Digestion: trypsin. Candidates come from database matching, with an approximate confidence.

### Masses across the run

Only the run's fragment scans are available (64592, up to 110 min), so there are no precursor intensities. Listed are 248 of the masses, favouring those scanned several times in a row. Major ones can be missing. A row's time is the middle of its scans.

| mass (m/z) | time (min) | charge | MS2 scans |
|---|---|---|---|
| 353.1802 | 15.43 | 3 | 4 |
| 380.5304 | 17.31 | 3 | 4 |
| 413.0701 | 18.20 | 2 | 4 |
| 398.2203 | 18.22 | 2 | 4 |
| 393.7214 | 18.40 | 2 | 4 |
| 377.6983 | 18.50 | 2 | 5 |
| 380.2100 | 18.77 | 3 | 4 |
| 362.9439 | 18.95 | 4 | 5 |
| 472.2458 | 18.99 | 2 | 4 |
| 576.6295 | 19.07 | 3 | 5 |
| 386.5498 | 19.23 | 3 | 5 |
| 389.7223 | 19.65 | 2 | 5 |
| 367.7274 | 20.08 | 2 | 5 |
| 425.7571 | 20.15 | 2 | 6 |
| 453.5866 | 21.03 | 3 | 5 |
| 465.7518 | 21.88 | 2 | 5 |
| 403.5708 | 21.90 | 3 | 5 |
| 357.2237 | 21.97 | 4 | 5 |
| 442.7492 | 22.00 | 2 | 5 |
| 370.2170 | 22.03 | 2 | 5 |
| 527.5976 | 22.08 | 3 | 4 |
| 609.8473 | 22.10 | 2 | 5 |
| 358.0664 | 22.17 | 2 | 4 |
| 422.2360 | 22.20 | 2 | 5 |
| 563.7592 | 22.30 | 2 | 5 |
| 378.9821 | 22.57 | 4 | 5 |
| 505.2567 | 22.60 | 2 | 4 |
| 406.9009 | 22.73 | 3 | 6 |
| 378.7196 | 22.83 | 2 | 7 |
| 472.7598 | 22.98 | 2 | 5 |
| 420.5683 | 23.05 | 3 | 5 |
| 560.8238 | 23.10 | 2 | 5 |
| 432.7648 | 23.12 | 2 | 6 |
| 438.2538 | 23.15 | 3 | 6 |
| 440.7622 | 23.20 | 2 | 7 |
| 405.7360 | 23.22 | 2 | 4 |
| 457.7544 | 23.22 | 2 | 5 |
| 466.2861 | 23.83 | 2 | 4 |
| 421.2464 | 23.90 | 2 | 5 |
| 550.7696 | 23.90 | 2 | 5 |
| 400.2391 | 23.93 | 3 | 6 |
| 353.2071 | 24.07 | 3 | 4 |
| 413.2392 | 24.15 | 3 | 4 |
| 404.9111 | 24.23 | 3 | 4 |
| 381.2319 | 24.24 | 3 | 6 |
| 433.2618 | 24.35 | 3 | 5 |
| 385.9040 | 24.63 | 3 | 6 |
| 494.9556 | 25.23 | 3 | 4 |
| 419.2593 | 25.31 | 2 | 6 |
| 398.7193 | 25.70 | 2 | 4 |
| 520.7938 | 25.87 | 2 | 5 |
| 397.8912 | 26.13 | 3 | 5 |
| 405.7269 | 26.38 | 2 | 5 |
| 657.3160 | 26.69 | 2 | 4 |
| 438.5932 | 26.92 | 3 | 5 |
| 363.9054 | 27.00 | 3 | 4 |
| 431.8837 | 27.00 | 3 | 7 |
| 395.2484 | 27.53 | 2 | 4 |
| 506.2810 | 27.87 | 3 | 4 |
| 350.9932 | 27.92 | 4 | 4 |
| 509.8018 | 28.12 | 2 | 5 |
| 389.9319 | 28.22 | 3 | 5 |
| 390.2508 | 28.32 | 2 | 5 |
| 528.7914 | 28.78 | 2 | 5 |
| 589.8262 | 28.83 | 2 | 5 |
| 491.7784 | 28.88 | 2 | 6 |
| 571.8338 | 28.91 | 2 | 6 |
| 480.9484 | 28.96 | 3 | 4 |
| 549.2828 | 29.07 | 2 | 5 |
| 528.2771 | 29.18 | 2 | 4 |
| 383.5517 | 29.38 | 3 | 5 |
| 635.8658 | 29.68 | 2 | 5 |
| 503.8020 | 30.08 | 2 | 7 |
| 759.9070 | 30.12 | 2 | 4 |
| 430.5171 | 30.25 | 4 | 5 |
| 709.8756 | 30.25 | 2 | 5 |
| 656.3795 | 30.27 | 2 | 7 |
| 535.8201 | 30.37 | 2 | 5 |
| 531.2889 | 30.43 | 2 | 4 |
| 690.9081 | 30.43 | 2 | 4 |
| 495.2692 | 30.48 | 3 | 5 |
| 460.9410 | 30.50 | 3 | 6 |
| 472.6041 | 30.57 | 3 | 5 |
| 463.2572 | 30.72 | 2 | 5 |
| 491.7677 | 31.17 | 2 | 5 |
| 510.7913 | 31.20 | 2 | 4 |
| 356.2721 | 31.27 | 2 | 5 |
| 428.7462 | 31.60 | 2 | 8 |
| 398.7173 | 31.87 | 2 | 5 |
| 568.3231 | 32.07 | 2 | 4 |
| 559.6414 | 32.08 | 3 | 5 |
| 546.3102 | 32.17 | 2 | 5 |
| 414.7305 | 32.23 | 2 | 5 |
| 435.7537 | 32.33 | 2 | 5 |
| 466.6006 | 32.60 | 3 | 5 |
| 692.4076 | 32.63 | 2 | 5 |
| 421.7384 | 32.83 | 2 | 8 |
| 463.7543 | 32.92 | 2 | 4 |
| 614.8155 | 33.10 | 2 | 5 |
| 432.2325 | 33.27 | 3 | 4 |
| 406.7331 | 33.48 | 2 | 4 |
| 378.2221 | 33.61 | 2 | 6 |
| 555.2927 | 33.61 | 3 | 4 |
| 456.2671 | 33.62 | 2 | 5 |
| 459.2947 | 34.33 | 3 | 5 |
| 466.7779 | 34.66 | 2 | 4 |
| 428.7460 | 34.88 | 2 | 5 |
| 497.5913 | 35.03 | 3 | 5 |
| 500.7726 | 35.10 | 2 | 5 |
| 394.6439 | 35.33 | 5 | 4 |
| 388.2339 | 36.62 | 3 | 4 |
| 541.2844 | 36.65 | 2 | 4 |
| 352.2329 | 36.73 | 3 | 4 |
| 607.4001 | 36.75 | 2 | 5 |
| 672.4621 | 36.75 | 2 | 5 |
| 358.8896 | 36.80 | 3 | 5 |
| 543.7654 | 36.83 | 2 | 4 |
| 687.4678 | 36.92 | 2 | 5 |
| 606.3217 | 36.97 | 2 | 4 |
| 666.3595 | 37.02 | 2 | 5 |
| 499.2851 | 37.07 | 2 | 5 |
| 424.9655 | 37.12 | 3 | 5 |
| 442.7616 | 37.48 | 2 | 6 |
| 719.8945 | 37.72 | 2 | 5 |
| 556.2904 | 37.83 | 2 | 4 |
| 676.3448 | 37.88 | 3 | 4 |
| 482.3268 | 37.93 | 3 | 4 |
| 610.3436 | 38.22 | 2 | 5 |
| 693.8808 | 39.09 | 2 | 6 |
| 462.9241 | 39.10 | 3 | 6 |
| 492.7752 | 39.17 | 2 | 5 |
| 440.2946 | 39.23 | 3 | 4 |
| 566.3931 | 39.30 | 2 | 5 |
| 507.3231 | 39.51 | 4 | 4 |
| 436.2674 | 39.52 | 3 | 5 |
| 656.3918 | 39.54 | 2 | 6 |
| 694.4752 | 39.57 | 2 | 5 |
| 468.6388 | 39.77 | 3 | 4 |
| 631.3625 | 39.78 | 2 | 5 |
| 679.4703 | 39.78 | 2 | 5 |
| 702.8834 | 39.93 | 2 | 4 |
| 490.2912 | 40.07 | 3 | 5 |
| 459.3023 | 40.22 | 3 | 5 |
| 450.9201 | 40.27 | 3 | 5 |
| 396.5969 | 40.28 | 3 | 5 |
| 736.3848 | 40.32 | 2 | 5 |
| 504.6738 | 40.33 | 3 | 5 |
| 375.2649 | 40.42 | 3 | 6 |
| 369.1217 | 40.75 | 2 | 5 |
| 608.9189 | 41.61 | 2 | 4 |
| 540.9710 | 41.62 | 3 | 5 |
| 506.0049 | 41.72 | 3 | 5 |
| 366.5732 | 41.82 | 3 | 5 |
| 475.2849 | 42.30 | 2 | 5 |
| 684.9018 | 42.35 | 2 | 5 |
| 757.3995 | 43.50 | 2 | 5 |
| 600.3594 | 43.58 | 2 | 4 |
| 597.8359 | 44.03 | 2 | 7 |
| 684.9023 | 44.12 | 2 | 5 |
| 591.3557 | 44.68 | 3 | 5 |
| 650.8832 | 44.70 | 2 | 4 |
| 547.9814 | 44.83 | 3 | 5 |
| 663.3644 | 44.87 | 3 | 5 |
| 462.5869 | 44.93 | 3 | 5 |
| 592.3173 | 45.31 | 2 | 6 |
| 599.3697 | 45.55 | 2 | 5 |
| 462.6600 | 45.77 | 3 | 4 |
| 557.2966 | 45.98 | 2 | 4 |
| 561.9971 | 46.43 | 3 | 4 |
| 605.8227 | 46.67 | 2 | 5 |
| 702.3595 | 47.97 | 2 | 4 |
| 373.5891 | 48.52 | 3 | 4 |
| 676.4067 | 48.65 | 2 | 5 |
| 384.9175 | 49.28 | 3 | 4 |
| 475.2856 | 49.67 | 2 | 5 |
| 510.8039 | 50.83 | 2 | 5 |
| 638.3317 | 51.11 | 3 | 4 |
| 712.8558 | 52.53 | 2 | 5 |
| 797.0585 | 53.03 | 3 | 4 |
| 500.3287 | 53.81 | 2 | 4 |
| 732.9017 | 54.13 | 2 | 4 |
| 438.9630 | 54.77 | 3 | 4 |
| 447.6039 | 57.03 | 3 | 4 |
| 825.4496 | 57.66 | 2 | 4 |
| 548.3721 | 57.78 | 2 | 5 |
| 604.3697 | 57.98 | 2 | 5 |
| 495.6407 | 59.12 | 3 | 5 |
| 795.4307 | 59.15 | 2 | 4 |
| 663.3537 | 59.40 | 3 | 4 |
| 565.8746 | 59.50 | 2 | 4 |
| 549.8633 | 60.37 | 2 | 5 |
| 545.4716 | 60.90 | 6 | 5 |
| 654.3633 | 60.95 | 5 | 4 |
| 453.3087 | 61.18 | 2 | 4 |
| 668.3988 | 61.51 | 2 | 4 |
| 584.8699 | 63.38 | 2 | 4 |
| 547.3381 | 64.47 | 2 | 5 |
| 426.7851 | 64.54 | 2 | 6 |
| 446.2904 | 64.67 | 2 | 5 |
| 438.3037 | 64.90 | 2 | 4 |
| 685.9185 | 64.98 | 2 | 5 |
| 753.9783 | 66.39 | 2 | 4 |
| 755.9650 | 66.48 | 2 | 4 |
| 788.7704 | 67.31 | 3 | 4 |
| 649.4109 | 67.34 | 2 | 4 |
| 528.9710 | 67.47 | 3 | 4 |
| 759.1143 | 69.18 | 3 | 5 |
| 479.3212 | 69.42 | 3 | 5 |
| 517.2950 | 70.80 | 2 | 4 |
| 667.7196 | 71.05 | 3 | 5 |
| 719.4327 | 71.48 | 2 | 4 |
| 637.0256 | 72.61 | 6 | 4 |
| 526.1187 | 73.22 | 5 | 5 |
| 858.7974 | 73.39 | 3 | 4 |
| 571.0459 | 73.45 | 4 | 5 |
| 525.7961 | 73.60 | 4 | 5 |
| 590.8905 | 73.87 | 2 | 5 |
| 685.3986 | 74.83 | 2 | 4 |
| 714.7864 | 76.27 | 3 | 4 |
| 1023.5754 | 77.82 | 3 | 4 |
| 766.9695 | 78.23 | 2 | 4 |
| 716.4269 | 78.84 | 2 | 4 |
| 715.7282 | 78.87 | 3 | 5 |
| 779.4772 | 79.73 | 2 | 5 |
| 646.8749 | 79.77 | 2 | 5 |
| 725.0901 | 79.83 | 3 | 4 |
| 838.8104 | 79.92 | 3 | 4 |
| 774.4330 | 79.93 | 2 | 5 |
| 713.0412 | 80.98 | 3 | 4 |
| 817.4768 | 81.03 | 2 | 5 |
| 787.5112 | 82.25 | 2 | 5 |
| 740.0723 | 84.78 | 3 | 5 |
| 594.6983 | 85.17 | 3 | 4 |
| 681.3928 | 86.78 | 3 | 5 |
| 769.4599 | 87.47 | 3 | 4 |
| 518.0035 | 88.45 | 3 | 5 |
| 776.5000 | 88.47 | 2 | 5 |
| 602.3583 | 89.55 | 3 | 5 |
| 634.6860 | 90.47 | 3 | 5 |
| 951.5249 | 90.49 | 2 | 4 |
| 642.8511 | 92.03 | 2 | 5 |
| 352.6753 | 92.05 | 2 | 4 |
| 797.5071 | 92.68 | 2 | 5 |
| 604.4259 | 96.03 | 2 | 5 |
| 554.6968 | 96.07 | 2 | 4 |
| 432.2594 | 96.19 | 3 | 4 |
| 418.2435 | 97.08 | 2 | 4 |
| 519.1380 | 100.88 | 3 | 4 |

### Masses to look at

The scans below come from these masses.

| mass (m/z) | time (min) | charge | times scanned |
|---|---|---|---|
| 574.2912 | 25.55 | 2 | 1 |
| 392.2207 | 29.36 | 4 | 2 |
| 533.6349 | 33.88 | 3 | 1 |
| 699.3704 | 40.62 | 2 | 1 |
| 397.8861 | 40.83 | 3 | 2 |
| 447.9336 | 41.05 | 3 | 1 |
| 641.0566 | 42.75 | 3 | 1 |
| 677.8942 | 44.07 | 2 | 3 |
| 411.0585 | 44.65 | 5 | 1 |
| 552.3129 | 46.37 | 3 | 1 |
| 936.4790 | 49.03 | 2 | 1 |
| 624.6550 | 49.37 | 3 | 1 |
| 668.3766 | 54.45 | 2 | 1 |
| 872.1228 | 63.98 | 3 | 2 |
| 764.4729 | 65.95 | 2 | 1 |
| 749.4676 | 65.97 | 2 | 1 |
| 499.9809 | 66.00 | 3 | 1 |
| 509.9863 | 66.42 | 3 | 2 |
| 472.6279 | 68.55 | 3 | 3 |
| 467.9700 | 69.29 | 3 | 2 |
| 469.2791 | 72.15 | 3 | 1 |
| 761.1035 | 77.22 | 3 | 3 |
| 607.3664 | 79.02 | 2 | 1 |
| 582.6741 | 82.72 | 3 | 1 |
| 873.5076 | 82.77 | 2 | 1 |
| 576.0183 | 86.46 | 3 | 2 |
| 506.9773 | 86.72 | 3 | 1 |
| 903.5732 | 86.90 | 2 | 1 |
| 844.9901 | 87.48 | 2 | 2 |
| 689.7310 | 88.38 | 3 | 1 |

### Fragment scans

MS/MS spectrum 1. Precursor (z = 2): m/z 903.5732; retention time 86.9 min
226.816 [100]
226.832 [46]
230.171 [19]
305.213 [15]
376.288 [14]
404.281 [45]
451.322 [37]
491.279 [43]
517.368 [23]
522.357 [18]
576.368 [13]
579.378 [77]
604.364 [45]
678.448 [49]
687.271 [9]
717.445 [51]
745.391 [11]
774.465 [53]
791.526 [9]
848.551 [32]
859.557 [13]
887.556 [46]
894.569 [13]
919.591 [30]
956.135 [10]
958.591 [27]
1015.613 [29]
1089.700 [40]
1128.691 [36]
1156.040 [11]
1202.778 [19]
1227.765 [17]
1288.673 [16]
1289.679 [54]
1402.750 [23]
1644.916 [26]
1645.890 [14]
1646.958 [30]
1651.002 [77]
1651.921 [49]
Interpreted peaks:
451.32 → y1 +K(tmtpro)
522.36 → y2 +A
579.38 → y3 +G
678.45 → y4 +V
791.53 → y5 +L
848.55 → y6 +G
919.59 → y7 +A
1089.70 → y9 +GI
1202.78 → y10 +L
491.28 → b2 +(tmtpro)-GE
604.36 → b3 +I
717.45 → b4 +L
774.47 → b5 +G
887.56 → b6 +I
958.59 → b7 +A
1015.61 → b8 +G
1128.69 → b9 +L
1227.77 → b10 +V
576.37 → a3
859.56 → a6
894.57 → p-H2O++
305.21 → tag ion
Top hit: (tmtpro)-GEILGIAGLVGAK(tmtpro) 0.99

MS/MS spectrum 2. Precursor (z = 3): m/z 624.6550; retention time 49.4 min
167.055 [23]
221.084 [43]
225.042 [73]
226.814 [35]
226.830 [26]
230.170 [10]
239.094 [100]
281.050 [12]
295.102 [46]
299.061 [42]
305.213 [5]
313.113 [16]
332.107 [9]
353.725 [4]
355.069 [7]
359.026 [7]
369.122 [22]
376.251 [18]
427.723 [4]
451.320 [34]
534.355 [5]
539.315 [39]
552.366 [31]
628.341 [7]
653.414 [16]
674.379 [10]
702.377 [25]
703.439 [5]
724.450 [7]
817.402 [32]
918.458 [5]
Interpreted peaks:
451.32 → y1 +K(tmtpro)
552.37 → y2 +T
653.41 → y3 +T
724.45 → y4 +A
376.25 → b1 +(tmtpro)-A
539.32 → b2 +Y
702.38 → b3 +Y
817.40 → b4 +D
918.46 → b5 +T
534.36 → y2-H2O
353.73 → y4-H2O++
674.38 → a3
332.11 → int DTD
305.21 → tag ion
Top hit: (tmtpro)-AYYDTDDATTK(tmtpro) 0.99

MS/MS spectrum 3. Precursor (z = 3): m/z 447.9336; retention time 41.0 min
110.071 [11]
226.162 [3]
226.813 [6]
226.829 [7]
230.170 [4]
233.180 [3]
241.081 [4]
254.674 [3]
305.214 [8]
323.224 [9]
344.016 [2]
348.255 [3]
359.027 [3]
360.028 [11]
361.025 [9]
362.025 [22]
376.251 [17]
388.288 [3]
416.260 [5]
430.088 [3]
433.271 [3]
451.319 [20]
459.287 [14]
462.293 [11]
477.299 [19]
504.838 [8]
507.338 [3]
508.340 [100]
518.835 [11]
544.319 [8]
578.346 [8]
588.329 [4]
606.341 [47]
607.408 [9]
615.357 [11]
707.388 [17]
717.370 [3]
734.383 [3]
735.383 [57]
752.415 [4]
Interpreted peaks:
451.32 → y1 +K(tmtpro)
226.16 → y1++
508.34 → y2 +G
254.67 → y2++
607.41 → y3 +V
376.25 → b1 +(tmtpro)-A
477.30 → b2 +T
606.34 → b3 +E
735.38 → b4 +E
459.29 → b2-H2O
588.33 → b3-H2O
717.37 → b4-H2O
348.26 → a1
578.35 → a3
707.39 → a4
305.21 → tag ion
Top hit: (tmtpro)-ATEEVGK(tmtpro) 0.98

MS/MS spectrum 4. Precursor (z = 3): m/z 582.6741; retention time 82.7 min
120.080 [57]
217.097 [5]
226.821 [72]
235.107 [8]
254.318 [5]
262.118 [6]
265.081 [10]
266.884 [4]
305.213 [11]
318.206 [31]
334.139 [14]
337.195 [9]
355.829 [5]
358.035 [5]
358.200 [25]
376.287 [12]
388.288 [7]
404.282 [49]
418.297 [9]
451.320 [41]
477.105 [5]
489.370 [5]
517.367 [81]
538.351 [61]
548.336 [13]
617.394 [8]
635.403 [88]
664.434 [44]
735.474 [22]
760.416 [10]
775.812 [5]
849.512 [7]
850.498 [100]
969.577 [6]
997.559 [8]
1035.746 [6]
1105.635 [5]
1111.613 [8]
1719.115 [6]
Interpreted peaks:
451.32 → y1 +K(tmtpro)
538.35 → y2 +S
635.40 → y3 +P
318.21 → y3++
404.28 → b1 +(tmtpro)-V
517.37 → b2 +I
664.43 → b3 +F
735.47 → b4 +A
850.50 → b5 +D
997.56 → b6 +F
1111.61 → b7 +N
617.39 → y3-H2O
376.29 → a1
489.37 → a2
969.58 → a6
262.12 → int FN
334.14 → int FAD
120.08 → imm F
305.21 → tag ion
Top hit: (tmtpro)-VIFADFNPSK(tmtpro) 0.99

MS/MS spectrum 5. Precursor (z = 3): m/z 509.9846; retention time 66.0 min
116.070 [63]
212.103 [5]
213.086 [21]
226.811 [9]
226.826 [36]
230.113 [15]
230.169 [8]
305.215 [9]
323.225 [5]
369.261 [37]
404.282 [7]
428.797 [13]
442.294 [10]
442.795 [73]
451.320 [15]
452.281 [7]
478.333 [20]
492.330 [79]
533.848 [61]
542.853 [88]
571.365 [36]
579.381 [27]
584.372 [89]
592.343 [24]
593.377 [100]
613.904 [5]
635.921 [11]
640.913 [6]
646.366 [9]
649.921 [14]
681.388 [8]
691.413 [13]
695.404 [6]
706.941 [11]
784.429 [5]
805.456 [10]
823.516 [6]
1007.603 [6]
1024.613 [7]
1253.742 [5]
Interpreted peaks:
116.07 → y1 +P
230.11 → y2 +N
369.26 → b1++ +(tmtpro)-K(tmtpro)
442.80 → b2++ +F
492.33 → b3++ +V
542.85 → b4++ +T
593.38 → b5++ +T
649.92 → b6++ +I
706.94 → b7++ +N
212.10 → y2-H2O
213.09 → y2-NH3
533.85 → b4-H2O++
584.37 → b5-H2O++
640.91 → b6-H2O++
305.22 → tag ion
Top hit: (tmtpro)-K(tmtpro)FVTTINP 0.99

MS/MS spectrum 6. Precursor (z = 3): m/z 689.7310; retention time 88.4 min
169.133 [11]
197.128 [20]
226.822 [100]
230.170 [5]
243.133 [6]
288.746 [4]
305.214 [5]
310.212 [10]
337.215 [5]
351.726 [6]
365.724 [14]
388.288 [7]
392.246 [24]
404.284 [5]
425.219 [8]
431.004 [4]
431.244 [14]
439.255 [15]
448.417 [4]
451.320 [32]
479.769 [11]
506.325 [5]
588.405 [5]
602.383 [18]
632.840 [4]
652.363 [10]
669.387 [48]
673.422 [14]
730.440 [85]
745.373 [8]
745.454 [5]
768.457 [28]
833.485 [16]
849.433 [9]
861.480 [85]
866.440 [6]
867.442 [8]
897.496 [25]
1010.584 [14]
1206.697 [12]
Interpreted peaks:
451.32 → y1 +K(tmtpro)
669.39 → y2 +W(diox)
768.46 → y3 +V
897.50 → y4 +E
1010.58 → y5 +L
1206.70 → y7 +PV
392.25 → b1 +(tmtpro)-S
602.38 → b3 +PI
673.42 → b4 +A
730.44 → b5 +G
861.48 → b6 +M
652.36 → y2-NH3
833.49 → a6
169.13 → int PV-CO
197.13 → int PV
243.13 → int LE
310.21 → int PVL
439.26 → int PVLE
305.21 → tag ion
Top hit: (tmtpro)-SPIAGMPVLEVW(diox)K(tmtpro) 0.90

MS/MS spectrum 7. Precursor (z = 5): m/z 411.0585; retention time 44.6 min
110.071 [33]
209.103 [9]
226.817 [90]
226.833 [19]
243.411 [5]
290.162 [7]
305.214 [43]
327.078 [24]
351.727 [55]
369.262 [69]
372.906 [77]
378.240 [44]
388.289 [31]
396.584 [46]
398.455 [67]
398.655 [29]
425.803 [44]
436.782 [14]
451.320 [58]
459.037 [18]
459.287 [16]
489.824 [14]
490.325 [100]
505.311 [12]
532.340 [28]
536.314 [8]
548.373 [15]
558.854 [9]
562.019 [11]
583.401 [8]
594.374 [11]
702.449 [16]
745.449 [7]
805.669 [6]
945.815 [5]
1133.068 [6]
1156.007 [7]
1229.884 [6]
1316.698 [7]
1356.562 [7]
Interpreted peaks: none
Top hit: unknown

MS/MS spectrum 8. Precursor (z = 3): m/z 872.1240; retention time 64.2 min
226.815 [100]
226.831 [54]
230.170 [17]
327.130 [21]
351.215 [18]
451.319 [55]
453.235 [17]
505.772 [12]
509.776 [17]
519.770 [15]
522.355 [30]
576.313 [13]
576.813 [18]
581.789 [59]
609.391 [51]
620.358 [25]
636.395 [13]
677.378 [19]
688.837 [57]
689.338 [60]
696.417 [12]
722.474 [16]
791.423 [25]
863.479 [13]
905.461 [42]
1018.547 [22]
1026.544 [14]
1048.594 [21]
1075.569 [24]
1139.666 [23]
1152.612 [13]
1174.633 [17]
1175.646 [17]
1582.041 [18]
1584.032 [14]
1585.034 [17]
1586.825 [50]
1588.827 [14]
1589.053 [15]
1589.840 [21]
Interpreted peaks:
451.32 → y1 +K(tmtpro)
522.36 → y2 +A
609.39 → y3 +S
722.47 → y4 +L
1048.59 → y7 +PND
620.36 → b3 +(tmtpro)-DTV
677.38 → b4 +G
791.42 → b5 +N
905.46 → b6 +N
1018.55 → b7 +I
1075.57 → b8 +G
1174.63 → b9 +V
327.13 → int DNP
1175.65 → b9 isotope
Top hit: (tmtpro)-DTVGNNIGVYDNPNDLSAK(tmtpro) 0.99

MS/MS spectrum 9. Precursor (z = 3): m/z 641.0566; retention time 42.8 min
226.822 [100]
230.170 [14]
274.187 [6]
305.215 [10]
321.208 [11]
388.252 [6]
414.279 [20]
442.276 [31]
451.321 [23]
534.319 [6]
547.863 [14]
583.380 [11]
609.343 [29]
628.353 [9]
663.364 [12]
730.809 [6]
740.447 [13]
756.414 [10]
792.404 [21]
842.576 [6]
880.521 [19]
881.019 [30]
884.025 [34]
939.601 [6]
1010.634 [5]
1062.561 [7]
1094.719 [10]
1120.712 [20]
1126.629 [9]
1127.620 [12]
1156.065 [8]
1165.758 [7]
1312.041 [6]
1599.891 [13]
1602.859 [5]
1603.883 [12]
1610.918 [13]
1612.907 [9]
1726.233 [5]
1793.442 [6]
Interpreted peaks:
451.32 → y1 +K(tmtpro)
1094.72 → y5
547.86 → y5++
1165.76 → y6 +A
583.38 → y6++
740.45 → y8++ +WQ
442.28 → b1 +(tmtpro)-H
628.35 → b2 +W
756.41 → b3 +Q
414.28 → a1
305.22 → tag ion
Top hit: (tmtpro)-HWQAGPGK(tmtpro)K(tmtpro) 0.99

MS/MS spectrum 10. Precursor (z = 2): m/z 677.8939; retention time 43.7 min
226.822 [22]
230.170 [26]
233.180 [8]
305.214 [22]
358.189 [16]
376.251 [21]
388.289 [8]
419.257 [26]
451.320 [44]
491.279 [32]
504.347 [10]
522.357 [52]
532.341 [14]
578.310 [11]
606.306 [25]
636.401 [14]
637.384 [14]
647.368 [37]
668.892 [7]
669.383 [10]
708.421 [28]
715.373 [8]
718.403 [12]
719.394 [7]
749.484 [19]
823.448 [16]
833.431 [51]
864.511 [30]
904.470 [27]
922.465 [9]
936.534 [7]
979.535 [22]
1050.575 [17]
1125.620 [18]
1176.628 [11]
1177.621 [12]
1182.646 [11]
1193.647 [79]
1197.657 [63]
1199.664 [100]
Interpreted peaks:
451.32 → y1 +K(tmtpro)
522.36 → y2 +A
708.42 → y4 +EG
936.53 → y6 +EV
419.26 → b1 +(tmtpro)-N
647.37 → b3 +EV
833.43 → b5 +EG
904.47 → b6 +A
504.35 → y2-H2O
668.89 → p-H2O++
669.38 → p-NH3++
305.21 → tag ion
Top hit: (tmtpro)-NEVEGAK(tmtpro) 0.90

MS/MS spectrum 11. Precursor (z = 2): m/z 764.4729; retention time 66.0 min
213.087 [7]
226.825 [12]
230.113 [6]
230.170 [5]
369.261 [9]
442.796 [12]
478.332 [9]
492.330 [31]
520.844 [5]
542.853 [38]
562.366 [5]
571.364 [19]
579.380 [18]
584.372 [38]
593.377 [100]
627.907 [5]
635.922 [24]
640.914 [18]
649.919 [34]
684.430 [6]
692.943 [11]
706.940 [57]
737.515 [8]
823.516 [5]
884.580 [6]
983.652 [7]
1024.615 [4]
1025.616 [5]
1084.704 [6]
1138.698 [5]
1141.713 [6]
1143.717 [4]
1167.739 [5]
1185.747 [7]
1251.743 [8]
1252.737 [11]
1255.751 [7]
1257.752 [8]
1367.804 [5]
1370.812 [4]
Same neutral mass as scan 5, in a different charge state and at about the same time. Shared peaks include scan 5's b4++, b5++, b6++, b7++ and y2.
Interpreted peaks:
230.11 → y2 +NP
737.52 → b1 +(tmtpro)-K(tmtpro)
884.58 → b2 +F
983.65 → b3 +V
1084.70 → b4 +T
542.85 → b4++
1185.75 → b5 +T
593.38 → b5++
649.92 → b6++ +I
706.94 → b7++ +N
213.09 → y2-NH3
1167.74 → b5-H2O
584.37 → b5-H2O++
640.91 → b6-H2O++
Top hit: (tmtpro)-K(tmtpro)FVTTINP 0.99

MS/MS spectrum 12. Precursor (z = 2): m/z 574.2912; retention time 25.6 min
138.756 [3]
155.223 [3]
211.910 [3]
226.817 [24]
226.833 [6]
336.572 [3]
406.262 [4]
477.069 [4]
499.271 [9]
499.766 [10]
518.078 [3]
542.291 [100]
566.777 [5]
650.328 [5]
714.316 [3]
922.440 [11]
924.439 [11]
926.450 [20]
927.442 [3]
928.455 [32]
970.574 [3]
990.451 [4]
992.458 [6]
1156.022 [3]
Interpreted peaks: none
Top hit: no reliable match

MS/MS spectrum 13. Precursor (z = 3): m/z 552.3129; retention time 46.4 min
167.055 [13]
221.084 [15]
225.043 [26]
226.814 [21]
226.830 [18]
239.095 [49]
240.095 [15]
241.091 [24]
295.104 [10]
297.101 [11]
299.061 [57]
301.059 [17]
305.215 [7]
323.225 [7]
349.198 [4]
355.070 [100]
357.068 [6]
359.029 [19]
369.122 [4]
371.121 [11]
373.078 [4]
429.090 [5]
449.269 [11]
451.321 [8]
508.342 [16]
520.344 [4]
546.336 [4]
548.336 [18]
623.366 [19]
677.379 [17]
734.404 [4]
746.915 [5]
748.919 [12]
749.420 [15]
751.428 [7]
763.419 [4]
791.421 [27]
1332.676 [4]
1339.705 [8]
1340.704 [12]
Interpreted peaks:
451.32 → y1 +K(tmtpro)
508.34 → y2 +G
623.37 → y3 +D
751.43 → y4 +Q
449.27 → b2 +(tmtpro)-GS
548.34 → b3 +V
677.38 → b4 +E
791.42 → b5 +N
734.40 → y4-NH3
520.34 → a3
305.22 → tag ion
Top hit: (tmtpro)-GSVENIQDGK(tmtpro) 0.99

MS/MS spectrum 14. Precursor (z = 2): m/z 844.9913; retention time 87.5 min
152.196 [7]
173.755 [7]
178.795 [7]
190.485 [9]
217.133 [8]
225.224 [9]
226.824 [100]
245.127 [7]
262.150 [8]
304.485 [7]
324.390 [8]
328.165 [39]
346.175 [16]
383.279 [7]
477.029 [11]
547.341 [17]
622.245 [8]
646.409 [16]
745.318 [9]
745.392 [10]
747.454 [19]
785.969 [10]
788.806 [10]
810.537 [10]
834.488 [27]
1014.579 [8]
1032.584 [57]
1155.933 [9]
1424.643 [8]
Interpreted peaks: none
Top hit: no peptide assigned

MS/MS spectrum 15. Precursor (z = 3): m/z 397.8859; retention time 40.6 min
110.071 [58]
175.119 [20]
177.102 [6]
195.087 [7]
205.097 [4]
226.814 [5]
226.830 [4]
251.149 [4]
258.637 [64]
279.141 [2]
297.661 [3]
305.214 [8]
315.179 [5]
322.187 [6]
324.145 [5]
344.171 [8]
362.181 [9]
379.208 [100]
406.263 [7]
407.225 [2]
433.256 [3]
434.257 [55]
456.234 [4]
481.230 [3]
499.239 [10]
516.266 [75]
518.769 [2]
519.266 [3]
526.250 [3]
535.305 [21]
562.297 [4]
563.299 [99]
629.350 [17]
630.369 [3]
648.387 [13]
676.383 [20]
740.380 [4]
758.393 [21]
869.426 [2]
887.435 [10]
Interpreted peaks:
175.12 → y1 +R
322.19 → y2 +F
379.21 → y3 +G
516.27 → y4 +H
258.64 → y4++
629.35 → y5 +I
315.18 → y5++
758.39 → y6 +E
434.26 → b1 +(tmtpro)-E
563.30 → b2 +E
676.38 → b3 +I
407.23 → b4++ +H
362.18 → y3-NH3
499.24 → y4-NH3
740.38 → y6-H2O
406.26 → a1
535.31 → a2
648.39 → a3
177.10 → int GF-CO
195.09 → int HG
205.10 → int GF
251.15 → int IH
110.07 → imm H
305.21 → tag ion
Top hit: (tmtpro)-EEIHGFR 0.99

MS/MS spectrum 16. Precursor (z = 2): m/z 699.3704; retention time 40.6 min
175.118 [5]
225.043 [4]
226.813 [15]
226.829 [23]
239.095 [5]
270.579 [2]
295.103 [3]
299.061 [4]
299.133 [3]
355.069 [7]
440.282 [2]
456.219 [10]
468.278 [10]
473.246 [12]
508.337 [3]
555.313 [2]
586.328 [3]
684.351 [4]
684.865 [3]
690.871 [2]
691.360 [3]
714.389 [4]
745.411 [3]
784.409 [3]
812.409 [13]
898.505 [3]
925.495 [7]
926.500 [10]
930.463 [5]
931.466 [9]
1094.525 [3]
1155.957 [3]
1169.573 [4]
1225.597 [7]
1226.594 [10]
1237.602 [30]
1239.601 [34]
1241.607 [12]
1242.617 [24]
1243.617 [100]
Interpreted peaks:
175.12 → y1 +R
473.25 → y4 +PNS
586.33 → y5 +I
714.39 → y6 +Q
930.46 → y8 +SE
468.28 → b1 +(tmtpro)-Y
555.31 → b2 +S
684.35 → b3 +E
812.41 → b4 +Q
925.50 → b5 +I
456.22 → y4-NH3
440.28 → a1
Top hit: (tmtpro)-YSEQIPNSR 0.99

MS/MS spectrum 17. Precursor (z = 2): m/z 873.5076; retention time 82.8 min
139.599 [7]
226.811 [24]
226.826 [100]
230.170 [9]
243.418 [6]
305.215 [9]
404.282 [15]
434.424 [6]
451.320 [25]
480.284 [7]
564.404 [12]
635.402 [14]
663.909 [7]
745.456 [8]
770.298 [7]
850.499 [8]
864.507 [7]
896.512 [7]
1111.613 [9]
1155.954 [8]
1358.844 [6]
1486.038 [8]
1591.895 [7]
Same neutral mass as scan 4, in a different charge state and at about the same time. The peaks in common include scan 4's b1, b5, b7, y1 and y3.
Interpreted peaks:
451.32 → y1 +K(tmtpro)
635.40 → y3 +PS
896.51 → y5 +FN
404.28 → b1 +(tmtpro)-V
850.50 → b5
1111.61 → b7 +FN
864.51 → p-H2O++
305.22 → tag ion
Top hit: (tmtpro)-VIFADFNPSK(tmtpro) 0.90

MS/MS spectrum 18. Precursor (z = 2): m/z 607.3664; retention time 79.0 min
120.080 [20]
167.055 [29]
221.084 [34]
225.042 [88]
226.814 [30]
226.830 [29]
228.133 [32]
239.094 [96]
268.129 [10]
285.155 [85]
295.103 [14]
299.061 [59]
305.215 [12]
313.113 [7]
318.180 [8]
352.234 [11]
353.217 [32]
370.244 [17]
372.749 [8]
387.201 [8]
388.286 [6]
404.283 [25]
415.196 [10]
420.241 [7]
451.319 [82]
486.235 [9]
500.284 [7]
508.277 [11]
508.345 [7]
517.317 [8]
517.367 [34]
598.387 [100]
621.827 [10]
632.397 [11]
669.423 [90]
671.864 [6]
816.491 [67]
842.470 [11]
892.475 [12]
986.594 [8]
Interpreted peaks:
451.32 → y1 +K(tmtpro)
598.39 → y2 +F
669.42 → y3 +A
816.49 → y4 +F
986.59 → y6 +GL
228.13 → b2 +LN
285.16 → b3 +G
268.13 → b3-NH3
318.18 → int GLF
120.08 → imm F
305.22 → tag ion
Top hit: LNGLFAFK(tmtpro) 0.99

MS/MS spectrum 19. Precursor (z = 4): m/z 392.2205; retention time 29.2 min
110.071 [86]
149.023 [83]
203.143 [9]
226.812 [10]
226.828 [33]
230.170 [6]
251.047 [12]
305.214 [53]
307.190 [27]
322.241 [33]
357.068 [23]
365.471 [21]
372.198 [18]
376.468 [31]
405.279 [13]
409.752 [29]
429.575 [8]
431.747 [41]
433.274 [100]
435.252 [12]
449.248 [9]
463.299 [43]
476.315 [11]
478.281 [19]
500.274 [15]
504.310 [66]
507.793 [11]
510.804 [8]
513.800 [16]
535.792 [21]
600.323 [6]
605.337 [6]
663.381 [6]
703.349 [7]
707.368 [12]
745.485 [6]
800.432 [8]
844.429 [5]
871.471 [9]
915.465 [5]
Interpreted peaks: none
Top hit: unidentified

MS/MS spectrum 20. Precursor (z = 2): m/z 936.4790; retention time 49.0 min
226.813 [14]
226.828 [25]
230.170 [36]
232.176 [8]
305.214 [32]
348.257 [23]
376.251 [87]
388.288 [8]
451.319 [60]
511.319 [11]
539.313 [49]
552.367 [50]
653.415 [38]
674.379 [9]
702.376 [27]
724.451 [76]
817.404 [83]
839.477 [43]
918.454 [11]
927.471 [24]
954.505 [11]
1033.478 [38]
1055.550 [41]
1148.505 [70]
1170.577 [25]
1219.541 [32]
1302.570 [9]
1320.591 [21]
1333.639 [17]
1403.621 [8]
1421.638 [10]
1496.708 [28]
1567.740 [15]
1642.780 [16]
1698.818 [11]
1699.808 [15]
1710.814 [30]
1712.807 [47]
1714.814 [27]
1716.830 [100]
The same neutral mass as scan 2, in a different charge state and at about the same time. The peaks in common include scan 2's b2, b3, b4, b5, y1, y2, y3 and y4.
Interpreted peaks:
451.32 → y1 +K(tmtpro)
552.37 → y2 +T
653.42 → y3 +T
724.45 → y4 +A
839.48 → y5 +D
954.51 → y6 +D
1055.55 → y7 +T
1170.58 → y8 +D
1333.64 → y9 +Y
1496.71 → y10 +Y
376.25 → b1 +(tmtpro)-A
539.31 → b2 +Y
702.38 → b3 +Y
817.40 → b4 +D
918.45 → b5 +T
1033.48 → b6 +D
1148.51 → b7 +D
1219.54 → b8 +A
1320.59 → b9 +T
1421.64 → b10 +T
1302.57 → b9-H2O
1403.62 → b10-H2O
348.26 → a1
511.32 → a2
674.38 → a3
927.47 → p-H2O++
305.21 → tag ion
Top hit: (tmtpro)-AYYDTDDATTK(tmtpro) 0.99

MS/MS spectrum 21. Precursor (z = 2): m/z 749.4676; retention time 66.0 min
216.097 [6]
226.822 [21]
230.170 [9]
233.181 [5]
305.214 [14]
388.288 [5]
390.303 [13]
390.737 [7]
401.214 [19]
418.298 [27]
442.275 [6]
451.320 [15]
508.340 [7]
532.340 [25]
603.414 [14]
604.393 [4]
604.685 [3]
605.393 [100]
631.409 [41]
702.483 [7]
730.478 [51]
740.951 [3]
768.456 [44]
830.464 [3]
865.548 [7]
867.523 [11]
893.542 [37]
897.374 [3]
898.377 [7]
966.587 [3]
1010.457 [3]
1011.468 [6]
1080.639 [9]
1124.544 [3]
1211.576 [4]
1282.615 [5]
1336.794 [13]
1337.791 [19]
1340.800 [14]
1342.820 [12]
Interpreted peaks:
451.32 → y1 +K(tmtpro)
508.34 → y2 +G
605.39 → y3 +P
768.46 → y4 +Y
867.52 → y5 +V
966.59 → y6 +V
1080.64 → y7 +N
418.30 → b1 +(tmtpro)-I
532.34 → b2 +N
631.41 → b3 +V
730.48 → b4 +V
893.54 → b5 +Y
390.30 → a1
603.41 → a3
702.48 → a4
865.55 → a5
740.95 → p-NH3++
305.21 → tag ion
Top hit: (tmtpro)-INVVYPGK(tmtpro) 0.99

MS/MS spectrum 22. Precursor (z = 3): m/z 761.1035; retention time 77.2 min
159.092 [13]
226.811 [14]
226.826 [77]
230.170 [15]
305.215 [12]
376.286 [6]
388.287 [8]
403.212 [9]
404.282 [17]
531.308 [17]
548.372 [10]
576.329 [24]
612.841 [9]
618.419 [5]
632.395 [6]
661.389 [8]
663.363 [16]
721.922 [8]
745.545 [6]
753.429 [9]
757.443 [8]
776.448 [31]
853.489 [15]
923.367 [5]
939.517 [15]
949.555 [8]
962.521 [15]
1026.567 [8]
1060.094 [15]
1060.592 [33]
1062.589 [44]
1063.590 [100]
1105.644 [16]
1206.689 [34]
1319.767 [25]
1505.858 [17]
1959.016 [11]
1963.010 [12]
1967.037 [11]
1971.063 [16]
Interpreted peaks:
403.21 → y3 +PMR
949.56 → y5 +NK(tmtpro)
1105.64 → y7 +GV
1206.69 → y8 +T
1319.77 → y9 +L
1505.86 → y10 +W
753.43 → y10++
853.49 → y12++ +SL
939.52 → y14++ +GD
404.28 → b1 +(tmtpro)-V
576.33 → b3 +GD
663.36 → b4 +S
776.45 → b5 +L
962.52 → b6 +W
376.29 → a1
159.09 → imm W
305.22 → tag ion
Top hit: (tmtpro)-VGDSLWLTGVNK(tmtpro)PMR 0.99

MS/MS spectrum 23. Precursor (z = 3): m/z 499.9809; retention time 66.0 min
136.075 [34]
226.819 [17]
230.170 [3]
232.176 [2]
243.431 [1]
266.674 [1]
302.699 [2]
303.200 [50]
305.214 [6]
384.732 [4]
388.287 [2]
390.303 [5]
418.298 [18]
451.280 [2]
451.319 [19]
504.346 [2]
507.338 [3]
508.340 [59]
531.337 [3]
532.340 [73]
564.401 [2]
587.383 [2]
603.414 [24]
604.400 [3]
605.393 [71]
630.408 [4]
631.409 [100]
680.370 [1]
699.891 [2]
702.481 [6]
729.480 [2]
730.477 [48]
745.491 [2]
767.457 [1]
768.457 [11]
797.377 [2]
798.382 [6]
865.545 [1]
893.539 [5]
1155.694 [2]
Same neutral mass as scan 21, at another charge and at about the same time. Shared peaks include that scan's b2, b3, b4, b5, y1, y2, y3 and y4.
Interpreted peaks:
451.32 → y1 +K(tmtpro)
508.34 → y2 +G
605.39 → y3 +P
303.20 → y3++
768.46 → y4 +Y
384.73 → y4++
418.30 → b1 +(tmtpro)-I
532.34 → b2 +N
631.41 → b3 +V
730.48 → b4 +V
893.54 → b5 +Y
587.38 → y3-H2O
390.30 → a1
504.35 → a2
603.41 → a3
702.48 → a4
865.55 → a5
136.08 → imm Y
305.21 → tag ion
Top hit: (tmtpro)-INVVYPGK(tmtpro) 0.99

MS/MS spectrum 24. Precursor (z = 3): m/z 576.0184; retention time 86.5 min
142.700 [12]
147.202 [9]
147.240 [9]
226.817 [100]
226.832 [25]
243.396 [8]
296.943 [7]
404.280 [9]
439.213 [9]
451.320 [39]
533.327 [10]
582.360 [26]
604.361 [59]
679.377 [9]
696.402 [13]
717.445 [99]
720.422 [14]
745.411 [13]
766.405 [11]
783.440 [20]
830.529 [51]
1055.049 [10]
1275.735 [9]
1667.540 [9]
Interpreted peaks:
451.32 → y1 +K(tmtpro)
582.36 → y2 +M
696.40 → y3 +N
783.44 → y4 +S
404.28 → b1 +(tmtpro)-V
533.33 → b2 +E
604.36 → b3 +A
717.45 → b4 +L
830.53 → b5 +L
1275.74 → b9
679.38 → y3-NH3
766.41 → y4-NH3
Top hit: (tmtpro)-VEALLLSNMK(tmtpro) 0.99

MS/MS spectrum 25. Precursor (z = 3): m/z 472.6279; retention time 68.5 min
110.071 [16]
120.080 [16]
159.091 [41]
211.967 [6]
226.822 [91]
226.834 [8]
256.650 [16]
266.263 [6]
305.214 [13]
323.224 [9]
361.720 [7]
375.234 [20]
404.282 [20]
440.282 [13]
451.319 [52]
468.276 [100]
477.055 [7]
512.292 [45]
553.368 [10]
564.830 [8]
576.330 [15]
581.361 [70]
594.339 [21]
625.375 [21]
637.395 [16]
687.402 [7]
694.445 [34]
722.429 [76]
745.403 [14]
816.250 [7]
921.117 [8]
Interpreted peaks:
375.23 → y3 +SIR
512.29 → y4 +H
256.65 → y4++
625.38 → y5 +I
722.43 → y6 +P
361.72 → y6++
468.28 → b1 +(tmtpro)-Y
581.36 → b2 +I
694.45 → b3 +L
440.28 → a1
553.37 → a2
110.07 → imm H
305.21 → tag ion
Top hit: (tmtpro)-YILPIHSIR 0.99

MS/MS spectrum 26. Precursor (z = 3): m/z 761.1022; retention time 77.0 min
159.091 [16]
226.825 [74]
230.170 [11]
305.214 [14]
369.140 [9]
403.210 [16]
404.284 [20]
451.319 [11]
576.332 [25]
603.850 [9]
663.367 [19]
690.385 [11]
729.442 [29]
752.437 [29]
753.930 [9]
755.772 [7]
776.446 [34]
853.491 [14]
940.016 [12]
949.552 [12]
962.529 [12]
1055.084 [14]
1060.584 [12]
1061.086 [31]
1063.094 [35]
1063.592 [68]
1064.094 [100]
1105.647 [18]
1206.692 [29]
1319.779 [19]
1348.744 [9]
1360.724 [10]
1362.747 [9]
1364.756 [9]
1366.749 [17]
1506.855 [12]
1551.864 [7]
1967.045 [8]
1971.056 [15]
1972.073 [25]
Same precursor as scan 22 and at about the same time. The peaks in common include scan 22's b5, b6, y3, y5, y7, y8, y9 and y12++.
Interpreted peaks:
403.21 → y3 +PMR
949.55 → y5 +NK(tmtpro)
1105.65 → y7 +GV
1206.69 → y8 +T
603.85 → y8++
1319.78 → y9 +L
853.49 → y12++ +SLW
404.28 → b1 +(tmtpro)-V
576.33 → b3 +GD
663.37 → b4 +S
776.45 → b5 +L
962.53 → b6 +W
159.09 → imm W
305.21 → tag ion
Top hit: (tmtpro)-VGDSLWLTGVNK(tmtpro)PMR 0.99

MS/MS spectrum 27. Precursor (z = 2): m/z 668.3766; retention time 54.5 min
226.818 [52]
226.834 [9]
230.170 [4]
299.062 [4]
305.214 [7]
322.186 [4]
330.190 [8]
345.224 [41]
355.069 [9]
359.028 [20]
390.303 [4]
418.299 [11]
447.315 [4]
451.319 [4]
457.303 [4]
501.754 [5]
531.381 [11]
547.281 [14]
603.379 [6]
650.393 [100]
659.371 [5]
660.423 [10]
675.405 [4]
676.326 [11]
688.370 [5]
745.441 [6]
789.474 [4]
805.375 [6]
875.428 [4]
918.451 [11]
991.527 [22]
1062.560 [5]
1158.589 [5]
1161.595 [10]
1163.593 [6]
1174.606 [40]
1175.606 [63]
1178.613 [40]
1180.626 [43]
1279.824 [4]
Interpreted peaks:
345.22 → y3 +AVR
547.28 → y5 +SD
676.33 → y6 +E
805.38 → y7 +Q(deam)
918.45 → y8 +I
418.30 → b1 +(tmtpro)-L
531.38 → b2 +I
660.42 → b3 +Q(deam)
789.47 → b4 +E
991.53 → b6 +SD
1062.56 → b7 +A
390.30 → a1
659.37 → p-H2O++
305.21 → tag ion
Top hit: (tmtpro)-LIQ(deam)ESDAVR 0.99

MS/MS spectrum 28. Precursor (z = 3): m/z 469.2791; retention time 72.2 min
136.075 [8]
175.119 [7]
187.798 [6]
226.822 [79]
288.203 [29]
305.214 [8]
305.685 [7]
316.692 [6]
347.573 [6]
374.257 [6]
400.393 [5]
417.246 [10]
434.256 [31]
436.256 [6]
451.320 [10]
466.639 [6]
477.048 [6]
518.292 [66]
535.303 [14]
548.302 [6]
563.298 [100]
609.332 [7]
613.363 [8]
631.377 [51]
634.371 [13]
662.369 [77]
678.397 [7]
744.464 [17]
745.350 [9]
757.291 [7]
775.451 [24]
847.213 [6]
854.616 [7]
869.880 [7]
Interpreted peaks:
175.12 → y1 +R
288.20 → y2 +I
417.25 → y3 +E
518.29 → y4 +T
631.38 → y5 +L
744.46 → y6 +L
434.26 → b1 +(tmtpro)-E
563.30 → b2 +E
662.37 → b3 +V
775.45 → b4 +L
613.36 → y5-H2O
535.30 → a2
634.37 → a3
305.21 → tag ion
Top hit: (tmtpro)-EEVLLTEIR 0.99

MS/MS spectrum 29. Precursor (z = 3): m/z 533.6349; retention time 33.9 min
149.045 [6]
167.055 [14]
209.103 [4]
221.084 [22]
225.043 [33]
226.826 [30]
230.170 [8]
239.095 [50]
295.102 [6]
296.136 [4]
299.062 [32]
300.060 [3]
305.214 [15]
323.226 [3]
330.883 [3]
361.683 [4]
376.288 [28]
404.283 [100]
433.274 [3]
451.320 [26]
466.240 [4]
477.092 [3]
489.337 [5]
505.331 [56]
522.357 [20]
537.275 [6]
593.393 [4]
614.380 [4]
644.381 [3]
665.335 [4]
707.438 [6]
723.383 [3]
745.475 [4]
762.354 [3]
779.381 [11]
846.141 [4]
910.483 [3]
Interpreted peaks:
451.32 → y1 +K(tmtpro)
522.36 → y2 +A
593.39 → y3 +A
707.44 → y4 +N
209.10 → b2 +AH
296.14 → b3 +S
466.24 → b5 +VA
537.28 → b6 +A
665.34 → b7 +Q
361.68 → b8++ +G
779.38 → b9 +G
505.33 → y2-NH3
762.35 → b9-NH3
305.21 → tag ion
Top hit: AHSVAAQGGINAAK(tmtpro) 0.99

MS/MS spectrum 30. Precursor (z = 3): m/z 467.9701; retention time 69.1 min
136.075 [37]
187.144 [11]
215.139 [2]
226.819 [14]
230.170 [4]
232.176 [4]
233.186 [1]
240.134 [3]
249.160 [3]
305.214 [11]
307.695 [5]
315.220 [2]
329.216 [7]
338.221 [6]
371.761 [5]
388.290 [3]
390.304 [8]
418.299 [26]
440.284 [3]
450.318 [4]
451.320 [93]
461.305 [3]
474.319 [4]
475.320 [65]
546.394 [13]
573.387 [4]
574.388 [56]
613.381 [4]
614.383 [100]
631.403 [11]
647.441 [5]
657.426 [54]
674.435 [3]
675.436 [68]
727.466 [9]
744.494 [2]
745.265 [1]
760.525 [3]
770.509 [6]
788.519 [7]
Interpreted peaks:
451.32 → y1 +K(tmtpro)
614.38 → y2 +Y
307.70 → y2++
727.47 → y3 +I
418.30 → b1 +(tmtpro)-I
475.32 → b2 +G
574.39 → b3 +V
675.44 → b4 +T
788.52 → b5 +I
657.43 → b4-H2O
770.51 → b5-H2O
390.30 → a1
546.39 → a3
647.44 → a4
760.53 → a5
187.14 → int TI-CO
215.14 → int TI
136.08 → imm Y
305.21 → tag ion
Top hit: (tmtpro)-IGVTIYK(tmtpro) 0.99

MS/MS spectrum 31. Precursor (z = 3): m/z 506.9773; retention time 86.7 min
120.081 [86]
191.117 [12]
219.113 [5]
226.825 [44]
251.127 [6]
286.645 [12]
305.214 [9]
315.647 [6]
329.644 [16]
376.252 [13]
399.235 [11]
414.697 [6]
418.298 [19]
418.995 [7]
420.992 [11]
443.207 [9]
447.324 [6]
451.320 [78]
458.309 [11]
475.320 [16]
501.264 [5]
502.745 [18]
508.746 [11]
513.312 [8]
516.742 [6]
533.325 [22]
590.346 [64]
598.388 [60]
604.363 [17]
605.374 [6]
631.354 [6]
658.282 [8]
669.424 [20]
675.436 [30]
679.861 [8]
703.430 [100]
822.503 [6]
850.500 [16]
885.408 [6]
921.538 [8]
Against scan 18, the neutral mass is about 305.19 Da heavier. Recurring here: that scan's y1, y2 and y3. Shifted by that mass: that scan's b2 to 533.33, b3 to 590.35.
Interpreted peaks:
451.32 → y1 +K(tmtpro)
598.39 → y2 +F
669.42 → y3 +A
418.30 → b1 +(tmtpro)-L
533.33 → b2 +N(deam)
590.35 → b3 +G
703.43 → b4 +L
850.50 → b5 +F
921.54 → b6 +A
675.44 → a4
822.50 → a5
191.12 → int FA-CO
219.11 → int FA
120.08 → imm F
305.21 → tag ion
Top hit: (tmtpro)-LN(deam)GLFAFK(tmtpro) 0.99

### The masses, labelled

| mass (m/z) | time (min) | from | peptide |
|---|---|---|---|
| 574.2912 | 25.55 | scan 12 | unknown |
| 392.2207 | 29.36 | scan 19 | unknown |
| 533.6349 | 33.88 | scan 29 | AHSVAAQGGINAAK(tmtpro) |
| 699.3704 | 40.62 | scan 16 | (tmtpro)-YSEQIPNSR |
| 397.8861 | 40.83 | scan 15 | (tmtpro)-EEIHGFR |
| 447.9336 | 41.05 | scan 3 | (tmtpro)-ATEEVGK(tmtpro) |
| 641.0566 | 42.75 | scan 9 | (tmtpro)-HWQAGPGK(tmtpro)K(tmtpro) |
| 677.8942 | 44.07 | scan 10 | (tmtpro)-NEVEGAK(tmtpro) |
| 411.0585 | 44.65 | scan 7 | unknown |
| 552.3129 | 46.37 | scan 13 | (tmtpro)-GSVENIQDGK(tmtpro) |
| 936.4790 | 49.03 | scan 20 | (tmtpro)-AYYDTDDATTK(tmtpro) |
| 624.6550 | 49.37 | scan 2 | (tmtpro)-AYYDTDDATTK(tmtpro) |
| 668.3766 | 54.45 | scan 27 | (tmtpro)-LIQ(deam)ESDAVR |
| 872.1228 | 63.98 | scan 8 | (tmtpro)-DTVGNNIGVYDNPNDLSAK(tmtpro) |
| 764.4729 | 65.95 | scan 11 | (tmtpro)-K(tmtpro)FVTTINP |
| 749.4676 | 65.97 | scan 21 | (tmtpro)-INVVYPGK(tmtpro) |
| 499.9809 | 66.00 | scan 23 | (tmtpro)-INVVYPGK(tmtpro) |
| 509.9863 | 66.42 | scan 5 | (tmtpro)-K(tmtpro)FVTTINP |
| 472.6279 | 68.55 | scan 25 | (tmtpro)-YILPIHSIR |
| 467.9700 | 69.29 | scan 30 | (tmtpro)-IGVTIYK(tmtpro) |
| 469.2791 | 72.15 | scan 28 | (tmtpro)-EEVLLTEIR |
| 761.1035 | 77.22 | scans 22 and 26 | (tmtpro)-VGDSLWLTGVNK(tmtpro)PMR |
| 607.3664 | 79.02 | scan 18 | LNGLFAFK(tmtpro) |
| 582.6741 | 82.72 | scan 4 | (tmtpro)-VIFADFNPSK(tmtpro) |
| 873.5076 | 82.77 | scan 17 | (tmtpro)-VIFADFNPSK(tmtpro) |
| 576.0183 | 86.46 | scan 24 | (tmtpro)-VEALLLSNMK(tmtpro) |
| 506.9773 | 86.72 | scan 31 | (tmtpro)-LN(deam)GLFAFK(tmtpro) |
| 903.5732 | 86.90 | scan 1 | (tmtpro)-GEILGIAGLVGAK(tmtpro) |
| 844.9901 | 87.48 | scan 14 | unknown |
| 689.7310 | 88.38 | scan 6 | (tmtpro)-SPIAGMPVLEVW(diox)K(tmtpro) |